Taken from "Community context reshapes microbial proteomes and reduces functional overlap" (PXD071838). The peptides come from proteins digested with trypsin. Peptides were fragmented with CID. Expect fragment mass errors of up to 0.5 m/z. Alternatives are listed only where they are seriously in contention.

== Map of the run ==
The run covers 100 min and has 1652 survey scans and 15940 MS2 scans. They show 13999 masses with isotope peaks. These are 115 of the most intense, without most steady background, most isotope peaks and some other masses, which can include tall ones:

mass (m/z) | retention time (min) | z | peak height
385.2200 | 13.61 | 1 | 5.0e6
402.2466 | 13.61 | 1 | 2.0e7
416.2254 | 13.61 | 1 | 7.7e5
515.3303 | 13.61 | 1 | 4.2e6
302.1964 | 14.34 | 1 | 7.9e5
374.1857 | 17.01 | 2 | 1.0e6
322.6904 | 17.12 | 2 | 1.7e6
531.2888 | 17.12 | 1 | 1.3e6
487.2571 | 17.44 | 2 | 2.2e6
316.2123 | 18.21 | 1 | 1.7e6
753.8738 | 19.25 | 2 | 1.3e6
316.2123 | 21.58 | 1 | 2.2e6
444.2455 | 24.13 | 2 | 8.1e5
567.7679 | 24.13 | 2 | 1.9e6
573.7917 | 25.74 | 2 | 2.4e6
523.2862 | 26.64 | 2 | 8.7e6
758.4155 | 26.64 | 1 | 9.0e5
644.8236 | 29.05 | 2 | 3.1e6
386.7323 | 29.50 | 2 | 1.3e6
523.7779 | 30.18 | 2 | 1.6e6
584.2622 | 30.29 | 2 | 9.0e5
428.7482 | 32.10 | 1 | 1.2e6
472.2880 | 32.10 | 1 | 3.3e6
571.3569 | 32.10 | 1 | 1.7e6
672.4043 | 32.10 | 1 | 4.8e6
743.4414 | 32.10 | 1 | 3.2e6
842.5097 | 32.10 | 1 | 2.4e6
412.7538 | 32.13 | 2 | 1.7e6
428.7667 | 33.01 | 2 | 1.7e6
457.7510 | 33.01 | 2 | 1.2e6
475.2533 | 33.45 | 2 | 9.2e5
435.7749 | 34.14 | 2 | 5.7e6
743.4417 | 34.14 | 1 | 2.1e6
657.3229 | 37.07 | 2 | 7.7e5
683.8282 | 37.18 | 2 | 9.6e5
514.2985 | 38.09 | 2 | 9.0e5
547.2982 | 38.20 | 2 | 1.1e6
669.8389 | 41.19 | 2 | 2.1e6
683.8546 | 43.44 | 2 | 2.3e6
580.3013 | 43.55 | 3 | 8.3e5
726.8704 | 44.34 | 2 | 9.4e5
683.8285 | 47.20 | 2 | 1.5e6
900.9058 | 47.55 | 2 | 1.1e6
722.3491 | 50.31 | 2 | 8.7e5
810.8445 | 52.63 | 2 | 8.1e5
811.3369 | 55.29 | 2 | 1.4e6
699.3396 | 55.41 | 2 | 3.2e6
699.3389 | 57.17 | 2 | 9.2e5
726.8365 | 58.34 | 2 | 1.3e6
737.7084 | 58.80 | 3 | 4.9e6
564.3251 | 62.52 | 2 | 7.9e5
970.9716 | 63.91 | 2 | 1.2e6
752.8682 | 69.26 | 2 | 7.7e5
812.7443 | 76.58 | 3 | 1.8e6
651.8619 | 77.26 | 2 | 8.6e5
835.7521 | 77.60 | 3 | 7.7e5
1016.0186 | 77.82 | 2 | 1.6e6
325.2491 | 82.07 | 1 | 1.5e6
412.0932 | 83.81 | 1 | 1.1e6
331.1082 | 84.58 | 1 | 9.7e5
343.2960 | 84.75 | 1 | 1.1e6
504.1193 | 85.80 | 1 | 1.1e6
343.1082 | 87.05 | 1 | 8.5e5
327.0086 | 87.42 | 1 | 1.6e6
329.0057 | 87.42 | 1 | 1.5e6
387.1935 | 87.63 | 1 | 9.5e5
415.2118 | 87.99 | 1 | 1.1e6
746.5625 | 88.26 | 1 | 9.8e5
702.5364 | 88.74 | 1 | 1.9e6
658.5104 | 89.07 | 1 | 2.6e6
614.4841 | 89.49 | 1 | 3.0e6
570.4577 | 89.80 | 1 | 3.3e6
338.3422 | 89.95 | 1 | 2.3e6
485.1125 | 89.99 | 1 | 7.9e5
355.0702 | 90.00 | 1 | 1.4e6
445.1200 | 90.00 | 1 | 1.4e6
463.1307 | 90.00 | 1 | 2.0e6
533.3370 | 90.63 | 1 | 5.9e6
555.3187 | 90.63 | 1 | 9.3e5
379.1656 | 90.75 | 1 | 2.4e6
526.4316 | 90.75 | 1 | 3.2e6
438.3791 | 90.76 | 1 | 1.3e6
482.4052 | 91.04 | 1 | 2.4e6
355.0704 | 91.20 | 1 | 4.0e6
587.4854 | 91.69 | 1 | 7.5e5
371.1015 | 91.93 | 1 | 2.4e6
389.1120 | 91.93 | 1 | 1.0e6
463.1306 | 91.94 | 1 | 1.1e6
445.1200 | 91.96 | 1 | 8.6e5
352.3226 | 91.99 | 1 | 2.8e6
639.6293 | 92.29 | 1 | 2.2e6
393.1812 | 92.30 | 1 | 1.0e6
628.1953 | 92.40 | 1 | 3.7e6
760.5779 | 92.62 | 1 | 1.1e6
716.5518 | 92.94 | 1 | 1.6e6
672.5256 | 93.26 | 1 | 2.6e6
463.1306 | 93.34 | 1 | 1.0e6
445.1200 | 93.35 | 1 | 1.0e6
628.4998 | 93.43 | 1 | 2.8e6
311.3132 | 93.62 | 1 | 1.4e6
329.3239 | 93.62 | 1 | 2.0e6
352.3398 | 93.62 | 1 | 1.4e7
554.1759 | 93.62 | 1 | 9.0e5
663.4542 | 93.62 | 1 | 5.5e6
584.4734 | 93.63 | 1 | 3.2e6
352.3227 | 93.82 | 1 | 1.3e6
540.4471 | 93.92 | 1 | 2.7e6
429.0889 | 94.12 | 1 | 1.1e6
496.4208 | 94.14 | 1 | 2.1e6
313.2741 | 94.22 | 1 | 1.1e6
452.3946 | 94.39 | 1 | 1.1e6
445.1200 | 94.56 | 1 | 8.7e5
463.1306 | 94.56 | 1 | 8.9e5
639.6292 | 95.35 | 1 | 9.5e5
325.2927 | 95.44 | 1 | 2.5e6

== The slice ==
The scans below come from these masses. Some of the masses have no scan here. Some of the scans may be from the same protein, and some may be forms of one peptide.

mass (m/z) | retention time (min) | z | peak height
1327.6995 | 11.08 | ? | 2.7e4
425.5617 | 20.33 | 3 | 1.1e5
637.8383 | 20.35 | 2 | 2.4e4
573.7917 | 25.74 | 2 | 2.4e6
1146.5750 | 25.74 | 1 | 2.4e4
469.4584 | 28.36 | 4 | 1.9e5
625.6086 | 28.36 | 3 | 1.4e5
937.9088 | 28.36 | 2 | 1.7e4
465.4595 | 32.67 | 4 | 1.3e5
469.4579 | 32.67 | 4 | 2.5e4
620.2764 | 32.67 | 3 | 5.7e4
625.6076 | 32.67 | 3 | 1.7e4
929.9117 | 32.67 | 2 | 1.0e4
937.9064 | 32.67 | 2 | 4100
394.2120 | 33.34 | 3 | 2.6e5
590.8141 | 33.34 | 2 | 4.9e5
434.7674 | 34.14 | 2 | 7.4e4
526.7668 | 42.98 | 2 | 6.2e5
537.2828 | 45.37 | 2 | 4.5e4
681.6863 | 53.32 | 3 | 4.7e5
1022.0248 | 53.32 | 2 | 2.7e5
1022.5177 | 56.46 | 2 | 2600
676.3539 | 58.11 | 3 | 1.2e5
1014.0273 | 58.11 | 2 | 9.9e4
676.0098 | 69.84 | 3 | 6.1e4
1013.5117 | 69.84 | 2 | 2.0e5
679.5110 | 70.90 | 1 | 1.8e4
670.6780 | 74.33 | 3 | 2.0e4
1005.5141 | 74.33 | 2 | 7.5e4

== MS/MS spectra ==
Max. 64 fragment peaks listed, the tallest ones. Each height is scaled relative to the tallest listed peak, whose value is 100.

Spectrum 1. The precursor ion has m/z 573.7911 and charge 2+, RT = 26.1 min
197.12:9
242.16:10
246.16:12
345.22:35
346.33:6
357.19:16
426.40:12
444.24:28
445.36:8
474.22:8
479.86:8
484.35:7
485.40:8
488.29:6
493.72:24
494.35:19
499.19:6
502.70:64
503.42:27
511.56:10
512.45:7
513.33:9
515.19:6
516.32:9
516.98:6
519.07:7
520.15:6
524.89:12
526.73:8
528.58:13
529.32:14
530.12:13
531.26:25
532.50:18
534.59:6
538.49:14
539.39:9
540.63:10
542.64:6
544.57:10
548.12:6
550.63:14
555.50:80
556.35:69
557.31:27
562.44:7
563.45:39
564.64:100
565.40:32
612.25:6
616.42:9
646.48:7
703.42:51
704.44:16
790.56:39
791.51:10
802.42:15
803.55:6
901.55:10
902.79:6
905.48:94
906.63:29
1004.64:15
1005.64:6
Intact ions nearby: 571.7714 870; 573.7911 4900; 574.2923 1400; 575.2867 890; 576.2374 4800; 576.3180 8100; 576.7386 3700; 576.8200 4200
Assignment: AAVDSGDSVVAR - 99%
Labelled peaks: [(242.16, "b3"), (246.16, "y2"), (345.22, "y3"), (357.19, "b4"), (444.24, "b5 or y4"), (502.70, "y10++"), (513.33, "y5-H2O"), (531.26, "y5"), (538.49, "y11++"), (564.64, "precursor-H2O++"), (616.42, "b7"), (646.48, "y6"), (703.42, "y7"), (704.44, "y7 isotope"), (790.56, "y8"), (791.51, "y8 isotope"), (802.42, "b9"), (803.55, "b9 isotope"), (901.55, "b10"), (905.48, "y9"), (906.63, "y9 isotope"), (1004.64, "y10"), (1005.64, "y10 isotope")]

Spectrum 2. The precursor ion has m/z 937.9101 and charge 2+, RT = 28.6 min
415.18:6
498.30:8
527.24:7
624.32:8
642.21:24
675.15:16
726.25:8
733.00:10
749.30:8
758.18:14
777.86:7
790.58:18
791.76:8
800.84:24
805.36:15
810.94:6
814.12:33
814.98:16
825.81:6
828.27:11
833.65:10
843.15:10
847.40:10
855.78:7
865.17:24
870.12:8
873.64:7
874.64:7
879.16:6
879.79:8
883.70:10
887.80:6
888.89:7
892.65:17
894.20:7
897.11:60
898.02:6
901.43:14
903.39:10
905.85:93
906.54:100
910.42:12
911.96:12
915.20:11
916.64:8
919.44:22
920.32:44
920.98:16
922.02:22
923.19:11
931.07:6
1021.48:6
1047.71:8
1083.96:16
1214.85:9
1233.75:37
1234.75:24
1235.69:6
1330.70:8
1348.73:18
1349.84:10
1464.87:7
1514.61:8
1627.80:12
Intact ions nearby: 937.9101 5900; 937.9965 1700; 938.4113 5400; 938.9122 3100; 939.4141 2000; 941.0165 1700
Assignment: M[+15.9949]TYDDGEKEEYHLTK - 99%
Labelled peaks: [(498.30, "y4"), (527.24, "b4"), (624.32, "b5-H2O"), (642.21, "b5"), (675.15, "y11++"), (758.18, "b12++"), (790.58, "y6"), (791.76, "y6 isotope"), (814.12, "y13++"), (828.27, "b7"), (919.44, "y7"), (1047.71, "y8"), (1233.75, "y10"), (1234.75, "y10 isotope"), (1330.70, "y11-H2O"), (1348.73, "y11"), (1349.84, "y11 isotope"), (1514.61, "b12"), (1627.80, "b13")]

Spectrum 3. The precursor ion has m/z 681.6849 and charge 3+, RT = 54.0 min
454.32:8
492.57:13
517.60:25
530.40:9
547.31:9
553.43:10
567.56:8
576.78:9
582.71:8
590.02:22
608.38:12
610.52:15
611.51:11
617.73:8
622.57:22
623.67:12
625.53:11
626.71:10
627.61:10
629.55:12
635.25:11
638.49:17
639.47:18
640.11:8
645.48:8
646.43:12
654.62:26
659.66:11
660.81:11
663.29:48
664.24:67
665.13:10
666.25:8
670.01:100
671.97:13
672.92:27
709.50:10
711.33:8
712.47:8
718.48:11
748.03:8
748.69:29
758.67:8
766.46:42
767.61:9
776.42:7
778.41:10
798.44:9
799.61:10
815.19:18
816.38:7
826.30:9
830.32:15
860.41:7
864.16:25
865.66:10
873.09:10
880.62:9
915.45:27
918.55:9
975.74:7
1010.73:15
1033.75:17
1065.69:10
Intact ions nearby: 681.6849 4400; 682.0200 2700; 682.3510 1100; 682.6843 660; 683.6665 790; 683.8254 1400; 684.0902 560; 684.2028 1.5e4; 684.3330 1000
Assignment: QAVPLLTTDAPAVGTGM[+15.9949]EQK - 99%
Labelled peaks: [(517.60, "y10++"), (590.02, "b12++"), (608.38, "y5"), (610.52, "y12++"), (622.57, "b6"), (623.67, "b6 isotope"), (639.47, "b13++"), (709.50, "y6"), (718.48, "b15++"), (766.46, "y7"), (767.61, "y7 isotope"), (865.66, "y8"), (873.09, "y17++"), (918.55, "y9-H2O"), (1010.73, "b10")]

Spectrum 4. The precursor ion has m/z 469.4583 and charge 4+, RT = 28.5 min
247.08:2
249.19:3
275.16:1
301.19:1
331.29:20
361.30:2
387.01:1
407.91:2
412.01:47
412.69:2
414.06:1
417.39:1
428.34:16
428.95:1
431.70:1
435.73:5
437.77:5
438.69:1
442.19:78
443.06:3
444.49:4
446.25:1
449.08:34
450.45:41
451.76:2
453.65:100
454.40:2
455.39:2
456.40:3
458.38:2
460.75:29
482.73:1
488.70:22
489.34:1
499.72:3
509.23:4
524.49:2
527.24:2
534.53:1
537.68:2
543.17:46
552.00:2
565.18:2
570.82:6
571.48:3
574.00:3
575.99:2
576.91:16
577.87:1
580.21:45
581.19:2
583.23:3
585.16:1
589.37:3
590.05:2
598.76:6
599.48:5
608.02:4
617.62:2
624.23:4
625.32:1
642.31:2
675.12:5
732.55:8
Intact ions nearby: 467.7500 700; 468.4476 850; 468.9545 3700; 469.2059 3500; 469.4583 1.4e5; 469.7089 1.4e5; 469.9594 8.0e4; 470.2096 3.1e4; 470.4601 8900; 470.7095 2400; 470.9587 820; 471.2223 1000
The same neutral mass as scan 2, in a different charge state and at about the same time. Recurring here: scan 2's b4, b5 and y11++.
Assignment: M[+15.9949]TYDDGEKEEYHLTK - 99%
Labelled peaks: [(249.19, "b2"), (331.29, "y5++"), (412.01, "b3 or y10+++"), (450.45, "y11+++"), (488.70, "y12+++"), (509.23, "b4-H2O"), (527.24, "b4"), (543.17, "b9++ or y13+++"), (576.91, "y14+++ or b14+++"), (624.23, "b5-H2O"), (625.32, "b5-H2O isotope"), (642.31, "b5"), (675.12, "y11++"), (732.55, "y12++")]

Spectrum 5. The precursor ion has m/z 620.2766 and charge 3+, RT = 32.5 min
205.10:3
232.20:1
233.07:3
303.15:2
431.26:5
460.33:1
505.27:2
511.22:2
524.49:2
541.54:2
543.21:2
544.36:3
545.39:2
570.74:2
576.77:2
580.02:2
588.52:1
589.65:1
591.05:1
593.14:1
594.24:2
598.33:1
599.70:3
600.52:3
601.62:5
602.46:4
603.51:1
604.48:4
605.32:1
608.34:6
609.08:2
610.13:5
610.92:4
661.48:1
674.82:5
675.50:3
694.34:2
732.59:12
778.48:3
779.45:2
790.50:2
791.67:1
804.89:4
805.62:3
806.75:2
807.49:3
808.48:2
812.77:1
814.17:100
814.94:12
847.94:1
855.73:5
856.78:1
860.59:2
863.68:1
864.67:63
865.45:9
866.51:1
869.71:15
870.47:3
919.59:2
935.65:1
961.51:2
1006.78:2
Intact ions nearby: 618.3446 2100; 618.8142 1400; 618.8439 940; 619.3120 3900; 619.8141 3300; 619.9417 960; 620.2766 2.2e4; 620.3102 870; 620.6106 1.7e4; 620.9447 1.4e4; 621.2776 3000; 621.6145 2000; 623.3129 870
Compared with scan 4, the neutral mass is about 16.00 Da lighter. Shared peaks include scan 4's y11++ and y12++. Moved by the same mass: that scan's b2 to 233.07.
Assignment: MTYDDGEKEEYHLTK - 99%
Labelled peaks: [(205.10, "a2"), (233.07, "b2"), (599.70, "b10++"), (674.82, "y11++"), (732.59, "y12++"), (804.89, "y13-H2O++"), (814.17, "y13++"), (864.67, "y14++")]

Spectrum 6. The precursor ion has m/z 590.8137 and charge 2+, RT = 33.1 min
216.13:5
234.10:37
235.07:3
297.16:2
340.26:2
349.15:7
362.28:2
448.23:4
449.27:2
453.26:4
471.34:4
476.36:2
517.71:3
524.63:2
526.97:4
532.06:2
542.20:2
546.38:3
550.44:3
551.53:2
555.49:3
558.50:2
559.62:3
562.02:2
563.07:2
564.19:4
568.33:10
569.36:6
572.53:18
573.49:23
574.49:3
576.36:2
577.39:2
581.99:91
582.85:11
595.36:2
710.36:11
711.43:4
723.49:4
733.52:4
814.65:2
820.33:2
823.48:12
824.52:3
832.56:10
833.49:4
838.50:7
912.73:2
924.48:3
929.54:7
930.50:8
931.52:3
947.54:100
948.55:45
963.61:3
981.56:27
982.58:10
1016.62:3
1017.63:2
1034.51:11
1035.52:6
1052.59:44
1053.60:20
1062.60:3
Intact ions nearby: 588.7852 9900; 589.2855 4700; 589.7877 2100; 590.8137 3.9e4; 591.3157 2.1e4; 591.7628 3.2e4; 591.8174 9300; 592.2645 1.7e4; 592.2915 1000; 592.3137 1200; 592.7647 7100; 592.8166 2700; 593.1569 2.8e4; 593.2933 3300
Assignment: KAGTIDFVDSK - 99%
Labelled peaks: [(216.13, "y2-H2O"), (234.10, "y2"), (340.26, "b4-H2O"), (349.15, "y3"), (448.23, "y4"), (453.26, "b5-H2O"), (471.34, "b5"), (568.33, "b6-H2O"), (581.99, "precursor-H2O++"), (595.36, "y5"), (710.36, "y6"), (711.43, "y6 isotope"), (733.52, "b7"), (823.48, "y7"), (824.52, "y7 isotope"), (832.56, "b8"), (833.49, "b8 isotope"), (924.48, "y8"), (929.54, "b9-H2O"), (930.50, "b9-NH3"), (931.52, "b9-NH3 isotope"), (947.54, "b9"), (948.55, "b9 isotope"), (963.61, "y9-H2O"), (981.56, "y9"), (982.58, "y9 isotope"), (1016.62, "b10-H2O"), (1034.51, "b10"), (1052.59, "y10"), (1053.60, "y10 isotope")]

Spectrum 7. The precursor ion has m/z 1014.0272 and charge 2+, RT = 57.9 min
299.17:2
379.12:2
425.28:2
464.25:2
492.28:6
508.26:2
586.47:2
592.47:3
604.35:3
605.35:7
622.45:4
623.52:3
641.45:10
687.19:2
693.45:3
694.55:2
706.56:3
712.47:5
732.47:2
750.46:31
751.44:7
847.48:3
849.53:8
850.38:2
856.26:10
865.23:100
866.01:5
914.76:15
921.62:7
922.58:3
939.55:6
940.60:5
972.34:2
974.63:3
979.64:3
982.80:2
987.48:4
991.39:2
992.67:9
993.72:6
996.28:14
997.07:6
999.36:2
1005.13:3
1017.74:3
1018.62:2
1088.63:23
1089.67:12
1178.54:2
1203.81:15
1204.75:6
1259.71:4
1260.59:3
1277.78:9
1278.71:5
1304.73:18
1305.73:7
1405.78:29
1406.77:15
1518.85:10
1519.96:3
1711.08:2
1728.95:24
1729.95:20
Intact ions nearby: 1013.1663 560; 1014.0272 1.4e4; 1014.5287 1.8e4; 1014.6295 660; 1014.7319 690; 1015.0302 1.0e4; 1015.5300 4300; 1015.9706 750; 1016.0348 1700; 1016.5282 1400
Relative to scan 3, this peptide measures about 15.99 Da lighter. Recurring here: that scan's b6. Shifted by that mass, divided by the ion's charge: that scan's y5 to 592.47, y6 to 693.45, y7 to 750.46, y8 to 849.53, y17++ to 865.23.
Assignment: QAVPLLTTDAPAVGTGMEQK - 99%
Labelled peaks: [(299.17, "b3"), (492.28, "b5-NH3"), (592.47, "y5"), (604.35, "b6-H2O"), (605.35, "b6-NH3"), (622.45, "b6"), (693.45, "y6"), (706.56, "b7-NH3"), (732.47, "y7-H2O"), (750.46, "y7"), (751.44, "y7 isotope"), (849.53, "y8"), (850.38, "y8 isotope"), (856.26, "y17-H2O++"), (865.23, "y17++"), (914.76, "y18++"), (921.62, "b9-H2O"), (939.55, "b9"), (940.60, "b9 isotope"), (992.67, "b10-H2O"), (1005.13, "precursor-H2O++"), (1017.74, "y10"), (1088.63, "y11"), (1203.81, "y12"), (1204.75, "y12 isotope"), (1259.71, "b13-H2O"), (1260.59, "b13-H2O isotope"), (1277.78, "b13"), (1278.71, "b13 isotope"), (1304.73, "y13"), (1305.73, "y13 isotope"), (1405.78, "y14"), (1406.77, "y14 isotope"), (1518.85, "y15"), (1519.96, "y15 isotope"), (1711.08, "y17-H2O"), (1728.95, "y17"), (1729.95, "y17 isotope")]

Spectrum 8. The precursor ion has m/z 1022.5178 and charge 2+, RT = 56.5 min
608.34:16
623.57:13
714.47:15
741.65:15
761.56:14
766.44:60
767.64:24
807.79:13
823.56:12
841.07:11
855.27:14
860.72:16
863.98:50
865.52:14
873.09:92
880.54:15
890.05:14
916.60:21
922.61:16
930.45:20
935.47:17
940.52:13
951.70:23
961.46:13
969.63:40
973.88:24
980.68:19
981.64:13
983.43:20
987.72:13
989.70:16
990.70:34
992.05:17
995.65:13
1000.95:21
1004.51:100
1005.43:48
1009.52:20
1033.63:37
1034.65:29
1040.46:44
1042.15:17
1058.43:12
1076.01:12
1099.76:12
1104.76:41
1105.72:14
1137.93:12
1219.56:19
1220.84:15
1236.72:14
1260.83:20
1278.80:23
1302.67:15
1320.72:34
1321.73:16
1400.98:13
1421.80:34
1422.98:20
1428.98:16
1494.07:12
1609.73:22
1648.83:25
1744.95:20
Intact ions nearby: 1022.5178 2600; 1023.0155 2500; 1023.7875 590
Relative to scan 3, this peptide measures about 0.99 Da heavier. The peaks in common include scan 3's y5, y7, y8 and y17++.
Assignment: Q[+0.9840]AVPLLTTDAPAVGTGM[+15.9949]EQK - 98%
Labelled peaks: [(608.34, "y5"), (623.57, "b6"), (766.44, "y7"), (767.64, "y7 isotope"), (863.98, "y17-H2O++"), (865.52, "y8"), (873.09, "y17++"), (922.61, "b9-H2O"), (940.52, "b9"), (1033.63, "y10"), (1034.65, "y10 isotope"), (1104.76, "y11"), (1105.72, "y11 isotope"), (1219.56, "y12"), (1260.83, "b13-H2O"), (1278.80, "b13"), (1302.67, "y13-H2O"), (1320.72, "y13"), (1321.73, "y13 isotope"), (1421.80, "y14"), (1422.98, "y14 isotope"), (1744.95, "y17")]

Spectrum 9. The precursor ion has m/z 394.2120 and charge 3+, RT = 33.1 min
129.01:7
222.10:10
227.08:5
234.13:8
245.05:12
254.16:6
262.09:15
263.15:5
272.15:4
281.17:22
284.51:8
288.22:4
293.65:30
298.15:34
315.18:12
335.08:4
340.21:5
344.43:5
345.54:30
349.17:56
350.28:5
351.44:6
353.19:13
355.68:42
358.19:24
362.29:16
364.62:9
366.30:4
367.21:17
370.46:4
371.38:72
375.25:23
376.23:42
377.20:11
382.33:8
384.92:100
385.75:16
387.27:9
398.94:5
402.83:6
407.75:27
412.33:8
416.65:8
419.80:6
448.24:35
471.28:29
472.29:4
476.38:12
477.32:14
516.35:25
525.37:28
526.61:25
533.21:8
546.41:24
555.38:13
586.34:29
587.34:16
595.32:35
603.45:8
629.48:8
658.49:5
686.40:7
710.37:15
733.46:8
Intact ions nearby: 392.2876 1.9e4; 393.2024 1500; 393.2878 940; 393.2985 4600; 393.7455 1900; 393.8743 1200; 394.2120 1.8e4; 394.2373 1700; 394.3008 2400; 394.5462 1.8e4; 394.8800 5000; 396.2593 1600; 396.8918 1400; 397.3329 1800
The same neutral mass as scan 6, in a different charge state and at about the same time. The peaks in common include scan 6's b5, b7, y2, y3, y4, y5 and y6.
Assignment: KAGTIDFVDSK - 99%
Labelled peaks: [(234.13, "y2"), (293.65, "b6++"), (298.15, "y5++"), (340.21, "b4-H2O"), (349.17, "y3"), (350.28, "y3 isotope"), (355.68, "y6++"), (358.19, "b4"), (367.21, "b7++"), (407.75, "b8-H2O++"), (412.33, "y7++"), (416.65, "b8++"), (448.24, "y4"), (471.28, "b5"), (472.29, "b5 isotope"), (586.34, "b6"), (595.32, "y5"), (710.37, "y6"), (733.46, "b7")]

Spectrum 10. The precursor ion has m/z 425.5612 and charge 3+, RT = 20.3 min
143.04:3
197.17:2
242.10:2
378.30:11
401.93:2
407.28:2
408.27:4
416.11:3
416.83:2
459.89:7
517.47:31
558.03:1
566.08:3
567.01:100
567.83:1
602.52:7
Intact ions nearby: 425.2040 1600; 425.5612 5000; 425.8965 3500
Relative to scan 1, this peptide measures about 128.09 Da heavier. Shared peaks include that scan's b3. Moved by the same mass, divided by the ion's charge: scan 1's y10++ to 567.01 (y11++ here), y11++ to 602.52 (y12++ here).
Assignment: AAVDSGDSVVARK - 90%
Labelled peaks: [(143.04, "b2"), (242.10, "b3"), (378.30, "y11+++"), (407.28, "y8-H2O++"), (459.89, "y9++"), (517.47, "y10++"), (567.01, "y11++"), (602.52, "y12++")]

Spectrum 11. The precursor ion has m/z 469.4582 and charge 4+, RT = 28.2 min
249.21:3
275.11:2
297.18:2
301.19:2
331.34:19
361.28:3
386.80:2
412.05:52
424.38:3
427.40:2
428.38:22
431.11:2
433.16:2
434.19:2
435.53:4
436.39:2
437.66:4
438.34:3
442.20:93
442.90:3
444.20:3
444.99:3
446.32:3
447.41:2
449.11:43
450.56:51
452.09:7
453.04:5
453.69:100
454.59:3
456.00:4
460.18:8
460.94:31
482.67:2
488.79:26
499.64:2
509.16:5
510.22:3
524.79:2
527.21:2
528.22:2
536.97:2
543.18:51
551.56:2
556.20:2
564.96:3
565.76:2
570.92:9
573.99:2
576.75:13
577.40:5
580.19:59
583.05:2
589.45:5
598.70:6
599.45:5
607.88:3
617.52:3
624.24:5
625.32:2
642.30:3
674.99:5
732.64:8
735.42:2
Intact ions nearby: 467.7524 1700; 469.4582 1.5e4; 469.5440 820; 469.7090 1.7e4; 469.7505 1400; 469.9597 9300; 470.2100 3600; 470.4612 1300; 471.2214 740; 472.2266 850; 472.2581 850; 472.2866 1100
Same precursor as scan 4 and at about the same time. Recurring here: that scan's b2, b4, b5, y5++, y11+++ and y12+++.
Assignment: M[+15.9949]TYDDGEKEEYHLTK - 99%
Labelled peaks: [(249.21, "b2"), (331.34, "y5++"), (361.28, "y3"), (412.05, "b3 or y10+++"), (450.56, "y11+++"), (488.79, "y12+++"), (527.21, "b4"), (543.18, "b9++ or y13+++"), (576.75, "y14+++"), (624.24, "b5-H2O"), (625.32, "b5-H2O isotope"), (642.30, "b5")]

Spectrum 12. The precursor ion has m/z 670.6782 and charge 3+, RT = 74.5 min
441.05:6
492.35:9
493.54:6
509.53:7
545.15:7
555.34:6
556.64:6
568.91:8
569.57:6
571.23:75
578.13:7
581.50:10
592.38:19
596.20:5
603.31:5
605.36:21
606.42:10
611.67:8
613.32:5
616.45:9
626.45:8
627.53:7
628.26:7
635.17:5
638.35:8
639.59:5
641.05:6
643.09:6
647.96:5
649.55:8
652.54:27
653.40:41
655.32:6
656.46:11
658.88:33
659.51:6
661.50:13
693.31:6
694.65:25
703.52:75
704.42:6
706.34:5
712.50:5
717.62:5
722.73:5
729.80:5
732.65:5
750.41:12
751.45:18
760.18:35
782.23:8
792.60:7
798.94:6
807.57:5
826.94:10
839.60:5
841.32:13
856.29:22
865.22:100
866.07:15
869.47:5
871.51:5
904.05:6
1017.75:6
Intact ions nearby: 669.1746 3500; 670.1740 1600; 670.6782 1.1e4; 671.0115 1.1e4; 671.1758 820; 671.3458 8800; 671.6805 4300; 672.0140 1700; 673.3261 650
Relative to scan 7, this peptide measures about 17.03 Da lighter. Shared peaks include that scan's y5, y6, y7 and y17++. Moved by the same mass: that scan's b6 to 605.36.
Assignment: [-17.0265]-QAVPLLTTDAPAVGTGMEQK - 99%
Labelled peaks: [(492.35, "b5"), (581.50, "b12++"), (592.38, "y5"), (605.36, "b6"), (606.42, "b6 isotope"), (693.31, "y6"), (703.52, "y14++"), (706.34, "b7"), (750.41, "y7"), (760.18, "y15++"), (865.22, "y17++")]

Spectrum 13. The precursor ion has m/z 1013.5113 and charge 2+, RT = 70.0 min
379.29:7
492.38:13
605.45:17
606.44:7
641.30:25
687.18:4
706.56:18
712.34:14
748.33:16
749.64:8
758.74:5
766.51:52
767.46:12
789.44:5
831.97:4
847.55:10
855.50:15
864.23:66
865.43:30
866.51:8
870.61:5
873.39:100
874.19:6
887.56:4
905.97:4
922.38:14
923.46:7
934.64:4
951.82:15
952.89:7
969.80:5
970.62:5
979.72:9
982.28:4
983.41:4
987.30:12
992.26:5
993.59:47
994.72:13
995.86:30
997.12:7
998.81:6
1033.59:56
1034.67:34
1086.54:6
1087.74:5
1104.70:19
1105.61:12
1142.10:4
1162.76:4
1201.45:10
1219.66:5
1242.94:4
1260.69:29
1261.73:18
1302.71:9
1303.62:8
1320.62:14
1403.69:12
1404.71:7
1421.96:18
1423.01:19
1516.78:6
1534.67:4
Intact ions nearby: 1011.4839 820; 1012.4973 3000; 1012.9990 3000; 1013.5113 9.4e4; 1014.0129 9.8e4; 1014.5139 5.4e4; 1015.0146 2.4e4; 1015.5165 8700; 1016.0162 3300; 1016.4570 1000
Relative to scan 12, the neutral mass is about 16.00 Da heavier. The peaks in common include that scan's b5, b6 and b7. Shifted by that mass, divided by the ion's charge: scan 12's y7 to 766.51, y17++ to 873.39.
Assignment: [-17.0265]-QAVPLLTTDAPAVGTGM[+15.9949]EQK - 99%
Labelled peaks: [(379.29, "b4"), (492.38, "b5"), (605.45, "b6"), (606.44, "b6 isotope"), (706.56, "b7"), (748.33, "y7-H2O"), (766.51, "y7"), (767.46, "y7 isotope"), (789.44, "b8-H2O"), (847.55, "y8-H2O"), (864.23, "y17-H2O++"), (873.39, "y17++"), (922.38, "b9"), (923.46, "b9 isotope"), (993.59, "b10"), (994.72, "b10 isotope"), (1033.59, "y10"), (1034.67, "y10 isotope"), (1086.54, "y11-H2O"), (1104.70, "y11"), (1105.61, "y11 isotope"), (1219.66, "y12"), (1242.94, "b13-H2O"), (1260.69, "b13"), (1261.73, "b13 isotope"), (1302.71, "y13-H2O"), (1320.62, "y13"), (1403.69, "y14-H2O"), (1421.96, "y14"), (1423.01, "y14 isotope"), (1516.78, "y15-H2O"), (1534.67, "y15")]

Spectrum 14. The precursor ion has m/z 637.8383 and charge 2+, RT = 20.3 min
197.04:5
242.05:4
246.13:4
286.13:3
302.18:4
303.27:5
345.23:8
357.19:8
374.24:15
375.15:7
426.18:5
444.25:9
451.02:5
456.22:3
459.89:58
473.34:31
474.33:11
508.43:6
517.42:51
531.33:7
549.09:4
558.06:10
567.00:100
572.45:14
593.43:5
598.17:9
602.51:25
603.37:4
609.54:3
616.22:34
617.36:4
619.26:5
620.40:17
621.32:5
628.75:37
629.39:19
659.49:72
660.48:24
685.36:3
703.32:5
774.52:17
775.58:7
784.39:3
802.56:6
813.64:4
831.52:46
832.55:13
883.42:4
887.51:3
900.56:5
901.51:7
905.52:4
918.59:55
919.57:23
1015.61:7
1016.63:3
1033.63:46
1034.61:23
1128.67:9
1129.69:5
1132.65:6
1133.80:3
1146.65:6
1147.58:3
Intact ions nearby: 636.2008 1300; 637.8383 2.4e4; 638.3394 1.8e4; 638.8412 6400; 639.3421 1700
Same neutral mass as scan 10, in a different charge state and at about the same time. The peaks in common include scan 10's y9++, y10++, y11++ and y12++.
Assignment: AAVDSGDSVVARK - 99%
Labelled peaks: [(303.27, "y2"), (357.19, "b4"), (374.24, "y3"), (426.18, "b5-H2O"), (444.25, "b5"), (459.89, "y9++"), (473.34, "y4"), (474.33, "y4 isotope"), (517.42, "y10++"), (558.06, "y11-H2O++"), (567.00, "y11++"), (572.45, "y5"), (598.17, "b7-H2O"), (602.51, "y12++"), (616.22, "b7"), (617.36, "b7 isotope"), (628.75, "precursor-H2O++"), (659.49, "y6"), (660.48, "y6 isotope"), (685.36, "b8-H2O"), (703.32, "b8"), (774.52, "y7"), (775.58, "y7 isotope"), (784.39, "b9-H2O"), (802.56, "b9"), (831.52, "y8"), (832.55, "y8 isotope"), (883.42, "b10-H2O"), (900.56, "y9-H2O"), (918.59, "y9"), (919.57, "y9 isotope"), (1015.61, "y10-H2O"), (1033.63, "y10"), (1034.61, "y10 isotope"), (1128.67, "b12"), (1129.69, "b12 isotope"), (1132.65, "y11"), (1133.80, "y11 isotope")]

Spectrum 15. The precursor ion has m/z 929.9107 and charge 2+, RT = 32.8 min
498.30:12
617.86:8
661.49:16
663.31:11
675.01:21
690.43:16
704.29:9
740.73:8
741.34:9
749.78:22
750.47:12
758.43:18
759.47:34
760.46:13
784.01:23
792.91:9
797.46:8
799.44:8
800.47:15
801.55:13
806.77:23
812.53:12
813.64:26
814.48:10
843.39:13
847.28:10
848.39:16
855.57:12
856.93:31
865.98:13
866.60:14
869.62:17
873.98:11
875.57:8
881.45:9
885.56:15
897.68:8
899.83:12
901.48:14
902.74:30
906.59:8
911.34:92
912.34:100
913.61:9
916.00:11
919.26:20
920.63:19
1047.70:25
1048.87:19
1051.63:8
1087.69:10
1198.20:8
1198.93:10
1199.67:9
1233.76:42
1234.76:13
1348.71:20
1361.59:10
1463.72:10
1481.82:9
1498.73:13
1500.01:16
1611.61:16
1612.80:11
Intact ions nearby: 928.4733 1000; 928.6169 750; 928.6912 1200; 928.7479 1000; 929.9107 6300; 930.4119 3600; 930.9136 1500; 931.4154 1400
Relative to scan 2, the neutral mass is about 16.00 Da lighter. Shared peaks include scan 2's y4, y8, y10, y11 and y11++. Moved by the same mass: scan 2's b7 to 812.53, b12 to 1498.73, b13 to 1611.61.
Assignment: MTYDDGEKEEYHLTK - 99%
Labelled peaks: [(498.30, "y4"), (661.49, "y5"), (675.01, "y11++"), (797.46, "b13-H2O++"), (812.53, "b7"), (856.93, "b14++"), (901.48, "y7-H2O"), (1047.70, "y8"), (1048.87, "y8 isotope"), (1051.63, "b9-H2O"), (1233.76, "y10"), (1234.76, "y10 isotope"), (1348.71, "y11"), (1361.59, "b11"), (1463.72, "y12"), (1498.73, "b12"), (1611.61, "b13"), (1612.80, "b13 isotope")]

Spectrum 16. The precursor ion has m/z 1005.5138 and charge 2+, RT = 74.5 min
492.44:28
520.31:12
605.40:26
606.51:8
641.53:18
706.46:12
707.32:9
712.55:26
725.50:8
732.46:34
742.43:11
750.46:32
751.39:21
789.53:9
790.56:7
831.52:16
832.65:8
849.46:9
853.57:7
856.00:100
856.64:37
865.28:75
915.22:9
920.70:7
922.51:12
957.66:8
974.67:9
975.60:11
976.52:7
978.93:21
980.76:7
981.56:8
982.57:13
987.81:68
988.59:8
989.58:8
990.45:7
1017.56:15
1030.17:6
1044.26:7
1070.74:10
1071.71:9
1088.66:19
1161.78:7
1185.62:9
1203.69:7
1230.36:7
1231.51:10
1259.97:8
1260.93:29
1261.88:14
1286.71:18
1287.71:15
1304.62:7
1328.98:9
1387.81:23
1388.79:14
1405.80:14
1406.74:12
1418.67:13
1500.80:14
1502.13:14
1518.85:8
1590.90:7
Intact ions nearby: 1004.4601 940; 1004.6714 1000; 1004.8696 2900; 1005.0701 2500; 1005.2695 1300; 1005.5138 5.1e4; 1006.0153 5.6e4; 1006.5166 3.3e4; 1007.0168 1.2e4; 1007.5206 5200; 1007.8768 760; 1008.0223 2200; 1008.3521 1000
The same neutral mass as scan 12, at another charge and at about the same time. The peaks in common include that scan's b5, b6, b7, y7 and y17++.
Assignment: [-17.0265]-QAVPLLTTDAPAVGTGMEQK - 99%
Labelled peaks: [(492.44, "b5"), (605.40, "b6"), (606.51, "b6 isotope"), (706.46, "b7"), (732.46, "y7-H2O"), (750.46, "y7"), (789.53, "b8-H2O"), (831.52, "y8-H2O"), (832.65, "y8-H2O isotope"), (849.46, "y8"), (856.00, "y17-H2O++"), (865.28, "y17++"), (920.70, "y9"), (922.51, "b9"), (975.60, "b10-H2O"), (1017.56, "y10"), (1088.66, "y11"), (1161.78, "b12"), (1185.62, "y12-H2O"), (1203.69, "y12"), (1260.93, "b13"), (1261.88, "b13 isotope"), (1286.71, "y13-H2O"), (1304.62, "y13"), (1405.80, "y14"), (1406.74, "y14 isotope"), (1500.80, "y15-H2O"), (1518.85, "y15")]

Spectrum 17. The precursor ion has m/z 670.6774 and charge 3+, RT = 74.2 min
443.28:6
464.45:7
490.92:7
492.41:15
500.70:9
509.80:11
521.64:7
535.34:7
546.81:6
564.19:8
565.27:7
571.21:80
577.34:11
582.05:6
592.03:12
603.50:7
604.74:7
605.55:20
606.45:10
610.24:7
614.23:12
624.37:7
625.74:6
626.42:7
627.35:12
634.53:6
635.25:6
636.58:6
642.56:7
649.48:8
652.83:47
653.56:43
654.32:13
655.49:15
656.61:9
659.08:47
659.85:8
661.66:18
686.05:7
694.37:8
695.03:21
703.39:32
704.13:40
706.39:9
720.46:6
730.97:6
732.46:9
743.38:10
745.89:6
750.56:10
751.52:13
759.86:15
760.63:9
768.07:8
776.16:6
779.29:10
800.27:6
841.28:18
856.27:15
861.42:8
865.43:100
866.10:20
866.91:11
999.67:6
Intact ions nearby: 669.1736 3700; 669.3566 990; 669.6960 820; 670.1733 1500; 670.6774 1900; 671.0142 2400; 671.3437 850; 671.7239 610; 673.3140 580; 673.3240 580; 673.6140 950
Same precursor as scan 12 and at about the same time. Recurring here: scan 12's b5, b6, b7, y7, y14++, y15++ and y17++.
Assignment: [-17.0265]-QAVPLLTTDAPAVGTGMEQK - 90%
Labelled peaks: [(492.41, "b5"), (535.34, "y4"), (605.55, "b6"), (606.45, "b6 isotope"), (652.83, "y13++"), (703.39, "y14++"), (706.39, "b7"), (732.46, "y7-H2O"), (750.56, "y7"), (759.86, "y15++"), (865.43, "y17++")]

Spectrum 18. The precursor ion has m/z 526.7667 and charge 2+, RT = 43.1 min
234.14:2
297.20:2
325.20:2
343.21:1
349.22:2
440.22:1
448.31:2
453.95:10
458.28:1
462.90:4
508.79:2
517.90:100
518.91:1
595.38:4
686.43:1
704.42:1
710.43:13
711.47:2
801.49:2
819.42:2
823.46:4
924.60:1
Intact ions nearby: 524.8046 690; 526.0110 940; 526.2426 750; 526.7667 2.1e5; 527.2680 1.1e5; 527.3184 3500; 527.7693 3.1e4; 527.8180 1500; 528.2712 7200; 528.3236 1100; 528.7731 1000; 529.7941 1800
Against scan 6, this peptide measures about 128.09 Da lighter. Recurring here: scan 6's y2, y3, y4, y5, y6 and y7. Shifted by that mass: scan 6's b5 to 343.21 (b4 here), b8 to 704.42 (b7 here), b9 to 819.42 (b8 here).
Assignment: AGTIDFVDSK - 99%
Labelled peaks: [(234.14, "y2"), (325.20, "b4-H2O"), (343.21, "b4"), (349.22, "y3"), (440.22, "b5-H2O"), (448.31, "y4"), (453.95, "y8-H2O++"), (458.28, "b5"), (462.90, "y8++"), (517.90, "precursor-H2O++"), (595.38, "y5"), (686.43, "b7-H2O"), (704.42, "b7"), (710.43, "y6"), (711.47, "y6 isotope"), (801.49, "b8-H2O"), (819.42, "b8"), (823.46, "y7")]

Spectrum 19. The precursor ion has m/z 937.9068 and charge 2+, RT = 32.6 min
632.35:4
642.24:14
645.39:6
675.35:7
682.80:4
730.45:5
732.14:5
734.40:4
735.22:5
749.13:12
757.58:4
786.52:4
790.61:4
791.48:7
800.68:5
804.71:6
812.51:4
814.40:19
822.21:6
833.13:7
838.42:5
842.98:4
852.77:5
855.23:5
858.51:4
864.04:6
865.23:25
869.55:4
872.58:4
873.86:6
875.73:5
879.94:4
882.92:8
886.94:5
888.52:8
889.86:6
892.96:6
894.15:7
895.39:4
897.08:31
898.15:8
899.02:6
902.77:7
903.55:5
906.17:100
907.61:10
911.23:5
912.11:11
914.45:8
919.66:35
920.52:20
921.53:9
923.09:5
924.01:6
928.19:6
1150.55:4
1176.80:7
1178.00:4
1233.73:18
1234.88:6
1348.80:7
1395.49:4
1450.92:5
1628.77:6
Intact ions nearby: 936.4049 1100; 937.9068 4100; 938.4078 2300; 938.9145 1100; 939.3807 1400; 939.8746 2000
Same precursor as scan 2, but 4 min later. The peaks in common include scan 2's b5, y6, y7, y10 and y11.
Assignment: M[+15.9949]TYDDGEKEEYHLTK - 99%
Labelled peaks: [(642.24, "b5"), (749.13, "b12-H2O++"), (790.61, "y6"), (919.66, "y7"), (920.52, "y7 isotope"), (1176.80, "y9"), (1178.00, "y9 isotope"), (1233.73, "y10"), (1234.88, "y10 isotope"), (1348.80, "y11")]

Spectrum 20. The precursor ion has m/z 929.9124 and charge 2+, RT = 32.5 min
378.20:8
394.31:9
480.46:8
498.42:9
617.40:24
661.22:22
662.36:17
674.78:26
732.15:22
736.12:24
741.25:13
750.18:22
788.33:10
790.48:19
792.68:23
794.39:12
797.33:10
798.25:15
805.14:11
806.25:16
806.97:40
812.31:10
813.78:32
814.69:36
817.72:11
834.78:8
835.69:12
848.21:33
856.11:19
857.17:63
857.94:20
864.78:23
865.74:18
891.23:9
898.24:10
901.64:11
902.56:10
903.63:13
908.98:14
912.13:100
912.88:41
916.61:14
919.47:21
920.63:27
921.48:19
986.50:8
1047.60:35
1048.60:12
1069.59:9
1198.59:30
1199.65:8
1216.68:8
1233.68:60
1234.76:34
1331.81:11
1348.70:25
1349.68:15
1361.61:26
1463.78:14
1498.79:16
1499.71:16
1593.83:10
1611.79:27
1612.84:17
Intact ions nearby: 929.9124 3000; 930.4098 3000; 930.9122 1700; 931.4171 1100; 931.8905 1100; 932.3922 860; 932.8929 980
Same precursor as scan 15 and at about the same time. Recurring here: scan 15's b12, b13, b14++, y4, y8, y10, y11 and y12.
Assignment: MTYDDGEKEEYHLTK - 99%
Labelled peaks: [(378.20, "b3-H2O"), (498.42, "y4"), (617.40, "y10++"), (790.48, "y6"), (794.39, "b7-H2O"), (812.31, "b7"), (813.78, "y13++"), (857.17, "b14++"), (919.47, "y7"), (1047.60, "y8"), (1048.60, "y8 isotope"), (1069.59, "b9"), (1198.59, "b10"), (1199.65, "b10 isotope"), (1216.68, "y10-NH3"), (1233.68, "y10"), (1234.76, "y10 isotope"), (1348.70, "y11"), (1349.68, "y11 isotope"), (1361.61, "b11"), (1463.78, "y12"), (1498.79, "b12"), (1499.71, "b12 isotope"), (1611.79, "b13"), (1612.84, "b13 isotope")]

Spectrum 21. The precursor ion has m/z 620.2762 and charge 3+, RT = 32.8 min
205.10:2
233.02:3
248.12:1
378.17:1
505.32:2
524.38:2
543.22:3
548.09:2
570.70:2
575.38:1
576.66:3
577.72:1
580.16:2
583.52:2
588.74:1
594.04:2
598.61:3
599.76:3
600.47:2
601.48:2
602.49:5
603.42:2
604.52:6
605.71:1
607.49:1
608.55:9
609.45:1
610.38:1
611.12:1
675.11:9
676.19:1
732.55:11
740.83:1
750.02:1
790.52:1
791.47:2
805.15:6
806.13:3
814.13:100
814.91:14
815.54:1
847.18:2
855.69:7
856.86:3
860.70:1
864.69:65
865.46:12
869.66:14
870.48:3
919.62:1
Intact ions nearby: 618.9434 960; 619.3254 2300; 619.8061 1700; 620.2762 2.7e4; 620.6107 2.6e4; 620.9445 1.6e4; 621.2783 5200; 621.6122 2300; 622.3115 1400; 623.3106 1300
The same precursor as scan 5 and at about the same time. Shared peaks include scan 5's b2, y11++, y12++, y13++ and y14++.
Assignment: MTYDDGEKEEYHLTK - 99%
Labelled peaks: [(205.10, "a2"), (233.02, "b2"), (524.38, "y8++"), (543.22, "y13+++"), (576.66, "y14+++"), (608.55, "y10-H2O++"), (675.11, "y11++"), (732.55, "y12++"), (814.13, "y13++"), (864.69, "y14++")]

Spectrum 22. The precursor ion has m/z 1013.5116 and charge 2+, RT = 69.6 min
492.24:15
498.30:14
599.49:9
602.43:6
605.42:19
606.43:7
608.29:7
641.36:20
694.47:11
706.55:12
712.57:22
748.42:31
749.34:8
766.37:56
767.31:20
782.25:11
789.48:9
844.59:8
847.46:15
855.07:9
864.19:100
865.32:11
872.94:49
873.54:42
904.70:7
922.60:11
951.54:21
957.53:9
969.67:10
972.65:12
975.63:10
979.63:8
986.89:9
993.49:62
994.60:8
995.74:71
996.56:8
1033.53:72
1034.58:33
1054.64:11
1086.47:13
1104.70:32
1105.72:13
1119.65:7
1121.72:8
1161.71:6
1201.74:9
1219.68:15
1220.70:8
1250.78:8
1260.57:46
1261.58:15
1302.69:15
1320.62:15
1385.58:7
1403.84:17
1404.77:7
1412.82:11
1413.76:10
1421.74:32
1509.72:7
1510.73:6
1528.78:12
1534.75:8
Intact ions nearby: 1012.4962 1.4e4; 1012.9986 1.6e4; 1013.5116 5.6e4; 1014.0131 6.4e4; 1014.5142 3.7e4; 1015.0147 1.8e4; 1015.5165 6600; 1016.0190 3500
The same precursor as scan 13 and at about the same time. Recurring here: that scan's y7, y10, y11, y12, y13, y14, y15 and y17++.
Assignment: [-17.0265]-QAVPLLTTDAPAVGTGM[+15.9949]EQK - 99%
Labelled peaks: [(492.24, "b5"), (605.42, "b6"), (606.43, "b6 isotope"), (608.29, "y5"), (706.55, "b7"), (766.37, "y7"), (767.31, "y7 isotope"), (789.48, "b8-H2O"), (847.46, "y8-H2O"), (864.19, "y17-H2O++"), (872.94, "y17++"), (904.70, "b9-H2O"), (922.60, "b9"), (975.63, "b10-H2O"), (993.49, "b10"), (994.60, "b10 isotope"), (1033.53, "y10"), (1034.58, "y10 isotope"), (1086.47, "y11-H2O"), (1104.70, "y11"), (1105.72, "y11 isotope"), (1161.71, "b12"), (1219.68, "y12"), (1220.70, "y12 isotope"), (1260.57, "b13"), (1261.58, "b13 isotope"), (1302.69, "y13-H2O"), (1320.62, "y13"), (1421.74, "y14"), (1534.75, "y15")]

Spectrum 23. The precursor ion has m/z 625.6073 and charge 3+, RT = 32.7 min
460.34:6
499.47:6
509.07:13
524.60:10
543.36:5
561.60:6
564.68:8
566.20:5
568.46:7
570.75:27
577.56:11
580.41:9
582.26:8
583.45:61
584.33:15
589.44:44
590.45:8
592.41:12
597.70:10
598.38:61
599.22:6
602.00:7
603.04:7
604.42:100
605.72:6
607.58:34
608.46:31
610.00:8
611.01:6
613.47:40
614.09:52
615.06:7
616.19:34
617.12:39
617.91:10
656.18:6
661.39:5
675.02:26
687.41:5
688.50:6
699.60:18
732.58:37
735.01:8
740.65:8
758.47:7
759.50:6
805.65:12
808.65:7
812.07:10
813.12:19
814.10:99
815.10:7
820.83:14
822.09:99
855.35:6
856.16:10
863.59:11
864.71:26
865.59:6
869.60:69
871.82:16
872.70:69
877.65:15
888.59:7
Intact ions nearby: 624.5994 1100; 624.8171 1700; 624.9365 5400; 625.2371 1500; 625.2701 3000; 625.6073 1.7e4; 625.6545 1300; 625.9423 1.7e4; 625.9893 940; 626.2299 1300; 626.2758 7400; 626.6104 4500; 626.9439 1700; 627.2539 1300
Against scan 5, the neutral mass is about 15.99 Da heavier. Shared peaks include that scan's y11++, y12++ and y13++. Moved by the same mass, divided by the ion's charge: that scan's b10++ to 607.58.
Assignment: M[+15.9949]TYDDGEKEEYHLTK - 99%
Labelled peaks: [(460.34, "y7++"), (524.60, "y8++"), (607.58, "b10++"), (617.12, "y10++"), (661.39, "y5"), (675.02, "y11++"), (732.58, "y12++"), (814.10, "y13++"), (864.71, "y14++ or b14++")]

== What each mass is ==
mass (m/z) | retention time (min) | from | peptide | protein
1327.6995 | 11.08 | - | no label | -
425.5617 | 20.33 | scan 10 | AAVDSGDSVVARK | rpoB
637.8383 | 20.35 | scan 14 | AAVDSGDSVVARK | rpoB
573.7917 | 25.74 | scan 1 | AAVDSGDSVVAR | rpoB
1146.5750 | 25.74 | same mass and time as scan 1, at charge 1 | AAVDSGDSVVAR | rpoB
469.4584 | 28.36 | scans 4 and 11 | M[+15.9949]TYDDGEKEEYHLTK | rpoB
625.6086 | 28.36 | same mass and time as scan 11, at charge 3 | M[+15.9949]TYDDGEKEEYHLTK | rpoB
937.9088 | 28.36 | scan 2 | M[+15.9949]TYDDGEKEEYHLTK | rpoB
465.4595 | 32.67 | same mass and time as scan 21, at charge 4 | MTYDDGEKEEYHLTK | rpoB
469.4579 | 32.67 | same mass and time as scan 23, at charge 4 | M[+15.9949]TYDDGEKEEYHLTK | rpoB
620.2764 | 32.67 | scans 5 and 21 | MTYDDGEKEEYHLTK | rpoB
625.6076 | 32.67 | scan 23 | M[+15.9949]TYDDGEKEEYHLTK | rpoB
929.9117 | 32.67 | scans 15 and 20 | MTYDDGEKEEYHLTK | rpoB
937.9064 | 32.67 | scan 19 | M[+15.9949]TYDDGEKEEYHLTK | rpoB
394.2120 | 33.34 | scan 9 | KAGTIDFVDSK | rpoB
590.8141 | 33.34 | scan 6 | KAGTIDFVDSK | rpoB
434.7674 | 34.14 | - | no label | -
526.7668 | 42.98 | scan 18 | AGTIDFVDSK | rpoB
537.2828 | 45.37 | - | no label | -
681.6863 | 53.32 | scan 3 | QAVPLLTTDAPAVGTGM[+15.9949]EQK | rpoB
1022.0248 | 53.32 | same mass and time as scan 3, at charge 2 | QAVPLLTTDAPAVGTGM[+15.9949]EQK | rpoB
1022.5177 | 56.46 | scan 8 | Q[+0.9840]AVPLLTTDAPAVGTGM[+15.9949]EQK | rpoB
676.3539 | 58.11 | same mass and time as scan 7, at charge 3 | QAVPLLTTDAPAVGTGMEQK | rpoB
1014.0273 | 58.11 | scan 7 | QAVPLLTTDAPAVGTGMEQK | rpoB
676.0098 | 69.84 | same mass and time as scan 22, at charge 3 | [-17.0265]-QAVPLLTTDAPAVGTGM[+15.9949]EQK | rpoB
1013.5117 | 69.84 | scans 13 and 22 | [-17.0265]-QAVPLLTTDAPAVGTGM[+15.9949]EQK | rpoB
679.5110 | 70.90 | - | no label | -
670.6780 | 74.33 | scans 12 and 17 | [-17.0265]-QAVPLLTTDAPAVGTGMEQK | rpoB
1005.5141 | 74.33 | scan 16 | [-17.0265]-QAVPLLTTDAPAVGTGMEQK | rpoB

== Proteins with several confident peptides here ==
- Scans 1, 2, 3, 4, 5, 6, 7, 8, 9, 10, 11, 12, 13, 14, 15, 16, 17, 18, 19, 20, 21, 22 and 23: 6 peptides of DNA-directed RNA polymerase subunit beta (rpoB, A0A1M5ZRY5, Butyrivibrio fibrisolvens). These scans cover residues 676-718 and 722-736 of its 1289 residues.